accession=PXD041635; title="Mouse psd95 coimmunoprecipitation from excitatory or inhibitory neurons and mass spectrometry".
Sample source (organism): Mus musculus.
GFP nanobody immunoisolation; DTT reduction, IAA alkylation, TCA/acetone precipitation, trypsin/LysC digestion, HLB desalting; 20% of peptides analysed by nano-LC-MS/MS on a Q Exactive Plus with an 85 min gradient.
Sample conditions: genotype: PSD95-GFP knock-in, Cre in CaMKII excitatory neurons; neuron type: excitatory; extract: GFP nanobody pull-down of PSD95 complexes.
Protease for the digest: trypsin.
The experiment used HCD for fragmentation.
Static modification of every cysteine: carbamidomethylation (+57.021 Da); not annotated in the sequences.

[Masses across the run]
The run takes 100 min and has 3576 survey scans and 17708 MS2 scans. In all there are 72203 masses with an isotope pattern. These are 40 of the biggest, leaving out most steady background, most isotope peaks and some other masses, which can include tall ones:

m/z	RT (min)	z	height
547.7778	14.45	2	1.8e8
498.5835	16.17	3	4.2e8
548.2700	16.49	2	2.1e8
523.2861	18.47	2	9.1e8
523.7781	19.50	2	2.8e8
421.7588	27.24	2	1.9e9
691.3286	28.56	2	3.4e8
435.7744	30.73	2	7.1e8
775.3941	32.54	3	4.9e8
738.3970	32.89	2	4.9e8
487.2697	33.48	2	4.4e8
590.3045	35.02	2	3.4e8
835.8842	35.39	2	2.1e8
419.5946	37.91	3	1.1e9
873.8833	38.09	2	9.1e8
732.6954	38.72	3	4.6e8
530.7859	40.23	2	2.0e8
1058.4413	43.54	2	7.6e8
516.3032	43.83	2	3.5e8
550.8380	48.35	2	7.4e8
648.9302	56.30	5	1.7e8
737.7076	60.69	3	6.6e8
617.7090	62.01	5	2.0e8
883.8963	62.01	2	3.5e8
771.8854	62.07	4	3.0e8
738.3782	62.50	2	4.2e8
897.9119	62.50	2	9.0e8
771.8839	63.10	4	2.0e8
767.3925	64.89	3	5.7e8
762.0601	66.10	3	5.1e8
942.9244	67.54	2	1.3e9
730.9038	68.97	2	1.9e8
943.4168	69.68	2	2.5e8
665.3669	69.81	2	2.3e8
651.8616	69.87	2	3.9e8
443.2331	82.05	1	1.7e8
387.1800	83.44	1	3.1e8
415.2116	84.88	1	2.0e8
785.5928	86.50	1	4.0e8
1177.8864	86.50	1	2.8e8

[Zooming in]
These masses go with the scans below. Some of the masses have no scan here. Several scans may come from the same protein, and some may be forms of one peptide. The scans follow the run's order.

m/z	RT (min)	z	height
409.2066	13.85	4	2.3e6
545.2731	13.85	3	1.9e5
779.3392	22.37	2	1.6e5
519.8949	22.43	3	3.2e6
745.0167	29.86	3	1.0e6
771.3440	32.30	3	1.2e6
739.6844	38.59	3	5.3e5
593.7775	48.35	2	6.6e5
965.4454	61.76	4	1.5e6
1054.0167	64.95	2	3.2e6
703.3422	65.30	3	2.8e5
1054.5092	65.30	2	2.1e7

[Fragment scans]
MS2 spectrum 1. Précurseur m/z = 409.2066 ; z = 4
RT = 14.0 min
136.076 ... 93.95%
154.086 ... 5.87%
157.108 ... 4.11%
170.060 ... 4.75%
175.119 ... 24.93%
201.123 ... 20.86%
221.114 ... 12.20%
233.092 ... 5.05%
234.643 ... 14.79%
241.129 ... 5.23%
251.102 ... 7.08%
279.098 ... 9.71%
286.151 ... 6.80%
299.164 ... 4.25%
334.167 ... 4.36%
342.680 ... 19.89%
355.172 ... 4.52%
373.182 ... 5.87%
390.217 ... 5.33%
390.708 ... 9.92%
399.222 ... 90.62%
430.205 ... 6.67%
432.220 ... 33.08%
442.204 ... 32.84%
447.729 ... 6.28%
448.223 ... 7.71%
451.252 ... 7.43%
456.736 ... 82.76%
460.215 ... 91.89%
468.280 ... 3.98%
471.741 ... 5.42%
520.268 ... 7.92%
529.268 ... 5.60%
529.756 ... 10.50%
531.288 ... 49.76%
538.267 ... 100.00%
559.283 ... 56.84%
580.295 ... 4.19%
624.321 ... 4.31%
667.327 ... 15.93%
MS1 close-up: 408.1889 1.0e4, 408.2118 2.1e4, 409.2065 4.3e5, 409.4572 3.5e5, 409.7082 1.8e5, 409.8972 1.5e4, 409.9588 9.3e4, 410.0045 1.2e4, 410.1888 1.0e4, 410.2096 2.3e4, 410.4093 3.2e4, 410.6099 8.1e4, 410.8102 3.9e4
Likeliest peptide: RESSVYDISEHRR
Confidence in the match: confident, 99%
Source protein: Glutamate receptor ionotropic, NMDA 2B (Grin2b, Q01097)
Ions assigned: [(136.08, "immonium Y"), (157.11, "y1-H2O"), (175.12, "y1"), (201.12, "internal IS"), (234.64, "y3²⁺"), (251.10, "internal YD-CO"), (279.10, "internal YD"), (286.15, "b2"), (299.16, "y4²⁺"), (334.17, "y5-NH3²⁺"), (342.68, "y5²⁺"), (355.17, "b3-H2O"), (373.18, "b3"), (390.22, "y6-H2O²⁺"), (390.71, "y6-NH3²⁺"), (399.22, "y6²⁺"), (432.22, "a4"), (442.20, "b4-H2O"), (447.73, "y7-H2O²⁺"), (448.22, "y7-NH3²⁺"), (451.25, "y3-NH3"), (456.74, "y7²⁺"), (460.22, "b4"), (468.28, "y3"), (529.76, "y8-NH3²⁺"), (531.29, "a5"), (538.27, "y8²⁺"), (559.28, "b5"), (580.30, "y4-NH3"), (667.33, "y5-NH3")]

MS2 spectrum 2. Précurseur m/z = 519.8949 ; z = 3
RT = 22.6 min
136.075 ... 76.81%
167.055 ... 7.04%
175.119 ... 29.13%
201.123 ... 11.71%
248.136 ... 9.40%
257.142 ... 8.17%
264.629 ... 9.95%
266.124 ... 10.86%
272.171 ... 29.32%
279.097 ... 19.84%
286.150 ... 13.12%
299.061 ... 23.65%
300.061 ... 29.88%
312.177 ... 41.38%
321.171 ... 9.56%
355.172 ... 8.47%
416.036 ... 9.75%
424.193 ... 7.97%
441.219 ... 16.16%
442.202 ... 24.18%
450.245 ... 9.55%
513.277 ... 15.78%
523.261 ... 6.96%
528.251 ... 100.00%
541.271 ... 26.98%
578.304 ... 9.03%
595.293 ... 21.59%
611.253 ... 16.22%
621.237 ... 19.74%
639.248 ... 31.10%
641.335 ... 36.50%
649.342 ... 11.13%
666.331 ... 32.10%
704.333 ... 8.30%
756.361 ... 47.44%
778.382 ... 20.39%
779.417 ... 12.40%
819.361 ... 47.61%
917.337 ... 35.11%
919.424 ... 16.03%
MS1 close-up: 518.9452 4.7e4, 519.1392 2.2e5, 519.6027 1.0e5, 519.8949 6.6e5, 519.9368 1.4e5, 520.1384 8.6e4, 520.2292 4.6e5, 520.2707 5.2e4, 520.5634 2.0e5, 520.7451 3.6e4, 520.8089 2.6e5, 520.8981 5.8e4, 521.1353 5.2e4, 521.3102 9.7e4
Likeliest peptide: RES(ph)SVYDISEHR
Confidence in the match: probable, 85%
Lower-ranked matches: RESS(ph)VYDISEHR (unlikely, 10%)
Positional isomers that this scan does not fully resolve.
Source protein: Glutamate receptor ionotropic, NMDA 2B (Grin2b, Q01097)
Ions assigned under the best match: [(136.08, "immonium Y"), (175.12, "y1"), (201.12, "internal IS"), (264.63, "y4²⁺"), (279.10, "internal YD"), (286.15, "b2"), (312.18, "y2"), (321.17, "y5²⁺"), (355.17, "b3-H3PO4"), (424.19, "y3-NH3"), (441.22, "y3"), (442.20, "b4-H3PO4"), (528.25, "y4"), (541.27, "b5-H3PO4"), (611.25, "a5"), (621.24, "b5-H2O"), (639.25, "b5"), (641.34, "y5"), (704.33, "b6-H3PO4"), (756.36, "y6"), (819.36, "b7-H3PO4"), (917.34, "b7"), (919.42, "y7")]

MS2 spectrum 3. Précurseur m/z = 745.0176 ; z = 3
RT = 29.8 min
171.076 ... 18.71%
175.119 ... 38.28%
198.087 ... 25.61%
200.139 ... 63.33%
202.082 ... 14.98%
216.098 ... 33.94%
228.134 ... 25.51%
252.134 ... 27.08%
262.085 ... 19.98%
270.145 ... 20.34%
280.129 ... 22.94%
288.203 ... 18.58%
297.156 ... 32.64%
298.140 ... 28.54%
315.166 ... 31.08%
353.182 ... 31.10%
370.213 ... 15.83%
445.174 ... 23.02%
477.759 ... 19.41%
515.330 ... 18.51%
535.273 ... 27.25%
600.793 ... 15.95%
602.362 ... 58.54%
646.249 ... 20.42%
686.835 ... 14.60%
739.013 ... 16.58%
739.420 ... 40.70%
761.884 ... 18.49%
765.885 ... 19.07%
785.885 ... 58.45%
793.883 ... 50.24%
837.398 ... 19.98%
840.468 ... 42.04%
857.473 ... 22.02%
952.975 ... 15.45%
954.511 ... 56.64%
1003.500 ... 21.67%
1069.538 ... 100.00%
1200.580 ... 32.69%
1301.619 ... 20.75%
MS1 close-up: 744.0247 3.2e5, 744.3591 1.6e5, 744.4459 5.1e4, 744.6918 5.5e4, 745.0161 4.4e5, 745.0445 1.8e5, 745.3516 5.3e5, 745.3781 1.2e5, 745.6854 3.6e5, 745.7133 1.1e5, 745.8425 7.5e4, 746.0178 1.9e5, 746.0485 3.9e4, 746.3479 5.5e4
Likeliest peptide: QSVM(ox)NSPTATMN(deam)NTHSNILR
Confidence in the match: probable, 95%
Source protein: Glutamate receptor ionotropic, NMDA 2B (Grin2b, Q01097)
Ions assigned: [(175.12, "y1"), (198.09, "b2-H2O"), (200.14, "internal NI-CO"), (202.08, "internal NS"), (216.10, "b2"), (228.13, "internal NI"), (252.13, "internal PTA-H2O"), (262.09, "internal M(ox)N"), (270.15, "internal PTA"), (288.20, "y2"), (297.16, "b3-H2O"), (298.14, "b3-NH3"), (315.17, "b3"), (370.21, "y6²⁺"), (445.17, "b4-NH3"), (477.76, "y8²⁺"), (515.33, "y4"), (535.27, "y9²⁺"), (600.79, "y10²⁺"), (602.36, "y5"), (646.25, "b6-NH3"), (686.84, "y12²⁺"), (739.01, "parent-H2O³⁺"), (739.42, "y6"), (785.89, "y14²⁺"), (840.47, "y7"), (954.51, "y8"), (1069.54, "y9"), (1200.58, "y10"), (1301.62, "y11")]

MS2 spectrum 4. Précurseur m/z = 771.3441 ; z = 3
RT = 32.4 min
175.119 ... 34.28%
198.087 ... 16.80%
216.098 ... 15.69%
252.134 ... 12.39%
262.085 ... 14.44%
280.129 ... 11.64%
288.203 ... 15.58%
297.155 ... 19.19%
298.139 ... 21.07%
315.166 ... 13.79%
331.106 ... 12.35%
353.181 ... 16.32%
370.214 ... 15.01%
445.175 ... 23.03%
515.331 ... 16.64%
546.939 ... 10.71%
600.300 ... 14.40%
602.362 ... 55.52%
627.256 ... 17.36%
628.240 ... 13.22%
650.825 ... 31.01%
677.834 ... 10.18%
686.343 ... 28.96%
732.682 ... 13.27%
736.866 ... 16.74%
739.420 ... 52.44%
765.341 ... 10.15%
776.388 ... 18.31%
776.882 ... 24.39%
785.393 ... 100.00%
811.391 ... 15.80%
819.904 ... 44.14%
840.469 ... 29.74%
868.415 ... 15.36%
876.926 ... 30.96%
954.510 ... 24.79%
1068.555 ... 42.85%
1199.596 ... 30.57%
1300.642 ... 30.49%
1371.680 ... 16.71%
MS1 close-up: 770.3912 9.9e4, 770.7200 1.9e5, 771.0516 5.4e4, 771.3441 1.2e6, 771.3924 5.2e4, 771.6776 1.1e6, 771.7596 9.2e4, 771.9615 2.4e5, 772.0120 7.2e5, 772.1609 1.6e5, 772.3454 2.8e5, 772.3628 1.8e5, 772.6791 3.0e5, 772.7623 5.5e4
Against scan 3, the neutral mass is about 78.98 Da heavier. Shared peaks include that scan's y1, y2, y4, y5, y6, y6²⁺, y7 and y8.
Likeliest peptide: QSVM(ox)NS(ph)PTATMNNTHSNILR
Confidence in the match: confident, 98%
Source protein: Glutamate receptor ionotropic, NMDA 2B (Grin2b, Q01097)
Ions assigned: [(175.12, "y1"), (198.09, "b2-H2O"), (216.10, "b2"), (262.09, "internal M(ox)N"), (288.20, "y2"), (297.16, "b3-H2O"), (298.14, "b3-NH3"), (315.17, "b3"), (370.21, "y6²⁺"), (445.18, "b4-NH3"), (515.33, "y4"), (600.30, "y10²⁺"), (602.36, "y5"), (650.83, "y11²⁺"), (677.83, "y12-NH3²⁺"), (686.34, "y12²⁺"), (736.87, "y13²⁺"), (739.42, "y6"), (765.34, "parent-H2O³⁺"), (776.39, "y14-H2O²⁺"), (776.88, "y14-NH3²⁺"), (785.39, "y14²⁺"), (819.90, "y15-H3PO4²⁺"), (840.47, "y7"), (876.93, "y16-H3PO4²⁺"), (954.51, "y8"), (1068.56, "y9"), (1199.60, "y10"), (1300.64, "y11"), (1371.68, "y12")]

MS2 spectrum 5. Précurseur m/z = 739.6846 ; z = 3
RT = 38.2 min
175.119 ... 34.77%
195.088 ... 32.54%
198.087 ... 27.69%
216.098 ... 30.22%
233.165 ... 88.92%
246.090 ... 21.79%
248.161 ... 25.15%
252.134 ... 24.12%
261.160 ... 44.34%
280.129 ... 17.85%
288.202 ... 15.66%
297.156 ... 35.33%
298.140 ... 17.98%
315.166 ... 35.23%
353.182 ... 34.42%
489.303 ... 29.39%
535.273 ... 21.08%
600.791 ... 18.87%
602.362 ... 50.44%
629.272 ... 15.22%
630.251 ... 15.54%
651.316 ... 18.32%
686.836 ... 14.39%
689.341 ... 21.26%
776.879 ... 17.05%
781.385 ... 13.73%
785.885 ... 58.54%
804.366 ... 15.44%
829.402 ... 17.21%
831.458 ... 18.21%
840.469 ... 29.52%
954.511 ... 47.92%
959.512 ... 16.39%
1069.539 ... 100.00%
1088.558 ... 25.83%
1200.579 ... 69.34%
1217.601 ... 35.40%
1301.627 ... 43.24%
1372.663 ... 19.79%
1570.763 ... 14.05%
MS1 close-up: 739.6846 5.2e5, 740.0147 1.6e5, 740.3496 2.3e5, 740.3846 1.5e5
Compared with scan 3, this peptide measures about 16.00 Da lighter. The peaks in common include scan 3's y8, y9, y9²⁺, y10, y10²⁺, y11, y12²⁺ and y14²⁺.
Likeliest peptide: QSVMNSPTATMN(deam)NTHSNILR
Confidence in the match: probable, 95%
Source protein: Glutamate receptor ionotropic, NMDA 2B (Grin2b, Q01097)
Ions assigned: [(175.12, "y1"), (198.09, "b2-H2O"), (216.10, "b2"), (246.09, "internal MN"), (288.20, "y2"), (297.16, "b3-H2O"), (298.14, "b3-NH3"), (315.17, "b3"), (535.27, "y9²⁺"), (600.79, "y10²⁺"), (602.36, "y5"), (629.27, "b6-H2O"), (630.25, "b6-NH3"), (651.32, "y11²⁺"), (686.84, "y12²⁺"), (776.88, "y14-H2O²⁺"), (785.89, "y14²⁺"), (829.40, "y15²⁺"), (840.47, "y7"), (954.51, "y8"), (1069.54, "y9"), (1200.58, "y10"), (1301.63, "y11"), (1372.66, "y12"), (1570.76, "y14")]

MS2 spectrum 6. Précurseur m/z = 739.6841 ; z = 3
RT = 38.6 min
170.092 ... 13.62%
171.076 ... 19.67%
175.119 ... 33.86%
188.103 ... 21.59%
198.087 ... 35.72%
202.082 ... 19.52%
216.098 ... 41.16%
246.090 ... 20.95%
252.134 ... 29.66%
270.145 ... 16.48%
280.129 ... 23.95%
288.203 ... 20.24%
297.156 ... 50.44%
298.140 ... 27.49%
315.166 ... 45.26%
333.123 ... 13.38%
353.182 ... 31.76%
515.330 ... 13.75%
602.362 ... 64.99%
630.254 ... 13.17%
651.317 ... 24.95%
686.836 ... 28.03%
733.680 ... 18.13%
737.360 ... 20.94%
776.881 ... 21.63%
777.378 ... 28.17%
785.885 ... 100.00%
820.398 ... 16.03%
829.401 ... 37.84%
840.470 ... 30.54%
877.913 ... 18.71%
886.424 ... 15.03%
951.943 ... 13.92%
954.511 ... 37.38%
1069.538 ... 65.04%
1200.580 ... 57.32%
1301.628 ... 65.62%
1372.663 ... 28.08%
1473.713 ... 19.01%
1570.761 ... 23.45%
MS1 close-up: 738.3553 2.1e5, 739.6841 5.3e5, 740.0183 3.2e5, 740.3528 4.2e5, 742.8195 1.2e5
Same precursor as scan 5 and at about the same time. The peaks in common include that scan's y10, y11, y11²⁺, y12, y12²⁺, y14, y14²⁺ and y15²⁺.
Likeliest peptide: QSVMNSPTATMN(deam)NTHSNILR
Confidence in the match: probable, 95%
Source protein: Glutamate receptor ionotropic, NMDA 2B (Grin2b, Q01097)
Ions assigned: [(175.12, "y1"), (188.10, "a2"), (198.09, "b2-H2O"), (202.08, "internal NS"), (216.10, "b2"), (246.09, "internal MN"), (252.13, "internal PTA-H2O"), (270.15, "internal PTA"), (288.20, "y2"), (297.16, "b3-H2O"), (298.14, "b3-NH3"), (315.17, "b3"), (333.12, "internal MNS"), (515.33, "y4"), (602.36, "y5"), (630.25, "b6-NH3"), (651.32, "y11²⁺"), (686.84, "y12²⁺"), (733.68, "parent-H2O³⁺"), (737.36, "y13²⁺"), (776.88, "y14-H2O²⁺"), (777.38, "y14-NH3²⁺"), (785.89, "y14²⁺"), (820.40, "y15-H2O²⁺"), (829.40, "y15²⁺"), (840.47, "y7"), (877.91, "y16-NH3²⁺"), (886.42, "y16²⁺"), (951.94, "y17²⁺"), (954.51, "y8"), (1069.54, "y9"), (1200.58, "y10"), (1301.63, "y11"), (1372.66, "y12"), (1473.71, "y13"), (1570.76, "y14")]

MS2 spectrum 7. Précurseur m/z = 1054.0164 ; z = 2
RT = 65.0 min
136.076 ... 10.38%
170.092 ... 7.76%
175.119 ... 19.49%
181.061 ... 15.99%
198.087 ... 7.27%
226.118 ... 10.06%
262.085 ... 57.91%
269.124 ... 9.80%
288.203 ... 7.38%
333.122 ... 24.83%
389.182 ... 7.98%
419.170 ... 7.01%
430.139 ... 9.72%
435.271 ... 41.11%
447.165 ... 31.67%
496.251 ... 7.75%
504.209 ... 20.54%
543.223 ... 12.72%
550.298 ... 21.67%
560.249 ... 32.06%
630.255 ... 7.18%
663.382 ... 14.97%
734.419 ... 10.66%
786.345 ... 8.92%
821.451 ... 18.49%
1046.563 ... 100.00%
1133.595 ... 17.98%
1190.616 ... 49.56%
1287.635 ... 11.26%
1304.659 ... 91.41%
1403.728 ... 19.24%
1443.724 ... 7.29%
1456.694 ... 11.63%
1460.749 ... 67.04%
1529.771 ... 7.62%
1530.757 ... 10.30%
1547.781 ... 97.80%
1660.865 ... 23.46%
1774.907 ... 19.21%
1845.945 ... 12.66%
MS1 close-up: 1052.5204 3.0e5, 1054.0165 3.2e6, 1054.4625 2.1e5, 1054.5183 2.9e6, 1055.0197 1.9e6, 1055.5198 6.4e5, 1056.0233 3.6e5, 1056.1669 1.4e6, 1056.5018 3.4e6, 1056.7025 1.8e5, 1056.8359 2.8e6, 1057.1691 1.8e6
Likeliest peptide: NM(ox)ANLSGVNGSPQSALDFIR
Confidence in the match: confident, 99%
Source protein: Glutamate receptor ionotropic, NMDA 2B (Grin2b, Q01097)
Ions assigned: [(175.12, "y1"), (198.09, "b2-CH4SO"), (226.12, "internal PQ"), (262.09, "b2"), (269.12, "b3-CH4SO"), (288.20, "y2"), (333.12, "b3"), (419.17, "a4"), (430.14, "b4-NH3"), (435.27, "y3"), (447.17, "b4"), (496.25, "b5-CH4SO"), (543.22, "b5-NH3"), (550.30, "y4"), (560.25, "b5"), (630.26, "b6-NH3"), (663.38, "y5"), (734.42, "y6"), (786.35, "b8-NH3"), (821.45, "y7"), (1046.56, "y9"), (1133.60, "y10"), (1190.62, "y11"), (1287.64, "y12-NH3"), (1304.66, "y12"), (1403.73, "y13"), (1443.72, "y14-NH3"), (1460.75, "y14"), (1529.77, "y15-H2O"), (1530.76, "y15-NH3"), (1547.78, "y15"), (1660.87, "y16"), (1774.91, "y17"), (1845.95, "y18")]

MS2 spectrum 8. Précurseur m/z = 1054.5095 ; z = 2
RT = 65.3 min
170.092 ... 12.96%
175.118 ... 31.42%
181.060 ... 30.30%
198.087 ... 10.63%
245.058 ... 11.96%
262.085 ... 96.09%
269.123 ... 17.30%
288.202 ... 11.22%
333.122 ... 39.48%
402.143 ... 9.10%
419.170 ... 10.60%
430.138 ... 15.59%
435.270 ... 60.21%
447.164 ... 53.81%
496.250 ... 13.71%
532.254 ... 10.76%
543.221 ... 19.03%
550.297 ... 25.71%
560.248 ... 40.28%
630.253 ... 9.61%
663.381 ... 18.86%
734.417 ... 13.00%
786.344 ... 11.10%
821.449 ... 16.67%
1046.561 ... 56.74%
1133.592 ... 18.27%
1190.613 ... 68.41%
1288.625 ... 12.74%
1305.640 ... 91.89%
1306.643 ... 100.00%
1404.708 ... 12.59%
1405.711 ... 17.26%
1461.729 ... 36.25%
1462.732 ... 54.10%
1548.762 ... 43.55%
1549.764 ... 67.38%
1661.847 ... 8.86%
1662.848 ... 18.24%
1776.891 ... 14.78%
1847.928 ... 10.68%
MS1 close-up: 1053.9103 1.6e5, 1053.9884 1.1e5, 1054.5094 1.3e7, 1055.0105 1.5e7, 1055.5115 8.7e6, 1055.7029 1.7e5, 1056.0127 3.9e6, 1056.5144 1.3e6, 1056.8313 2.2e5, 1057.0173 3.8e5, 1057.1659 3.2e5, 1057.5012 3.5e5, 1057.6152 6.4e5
Compared with scan 7, this peptide measures about 0.99 Da heavier. Recurring here: that scan's y3, y4, y5, y6, y7, y9, y10 and y11. Shifted by that mass: that scan's y12 to 1305.64, y13 to 1404.71, y14 to 1461.73, y15 to 1548.76, y16 to 1661.85.
Likeliest peptide: NM(ox)ANLSGVN(deam)GSPQSALDFIR
Confidence in the match: confident, 99%
Source protein: Glutamate receptor ionotropic, NMDA 2B (Grin2b, Q01097)
Ions assigned: [(175.12, "y1"), (198.09, "b2-CH4SO"), (245.06, "b2-NH3"), (262.09, "b2"), (269.12, "b3-CH4SO"), (288.20, "y2"), (333.12, "b3"), (419.17, "a4"), (430.14, "b4-NH3"), (435.27, "y3"), (447.16, "b4"), (496.25, "b5-CH4SO"), (532.25, "a5"), (543.22, "b5-NH3"), (550.30, "y4"), (560.25, "b5"), (630.25, "b6-NH3"), (663.38, "y5"), (734.42, "y6"), (786.34, "b8-NH3"), (821.45, "y7"), (1046.56, "y9"), (1133.59, "y10"), (1190.61, "y11"), (1288.63, "y12-NH3"), (1305.64, "y12"), (1306.64, "y12 isotope"), (1404.71, "y13"), (1405.71, "y13 isotope"), (1461.73, "y14"), (1462.73, "y14 isotope"), (1548.76, "y15"), (1549.76, "y15 isotope"), (1661.85, "y16")]

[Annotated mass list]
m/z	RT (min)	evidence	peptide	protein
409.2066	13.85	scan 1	RESSVYDISEHRR	Grin2b
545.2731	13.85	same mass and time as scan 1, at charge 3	RESSVYDISEHRR	Grin2b
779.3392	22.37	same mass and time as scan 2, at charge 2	RES(ph)SVYDISEHR (site uncertain)	Grin2b
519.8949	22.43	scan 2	RES(ph)SVYDISEHR (site uncertain)	Grin2b
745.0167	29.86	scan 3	QSVM(ox)NSPTATMN(deam)NTHSNILR	Grin2b
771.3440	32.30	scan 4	QSVM(ox)NS(ph)PTATMNNTHSNILR	Grin2b
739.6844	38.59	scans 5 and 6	QSVMNSPTATMN(deam)NTHSNILR	Grin2b
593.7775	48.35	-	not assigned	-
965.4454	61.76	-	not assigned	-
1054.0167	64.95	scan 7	NM(ox)ANLSGVNGSPQSALDFIR	Grin2b
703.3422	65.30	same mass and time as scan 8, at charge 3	NM(ox)ANLSGVN(deam)GSPQSALDFIR	Grin2b
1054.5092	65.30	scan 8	NM(ox)ANLSGVN(deam)GSPQSALDFIR	Grin2b

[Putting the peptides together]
- Scans 1, 2, 3, 4, 5, 6, 7 and 8: 4 peptides of Glutamate receptor ionotropic, NMDA 2B (Grin2b, Q01097). These scans cover residues 881-900 and 907-939 of its 1482 residues.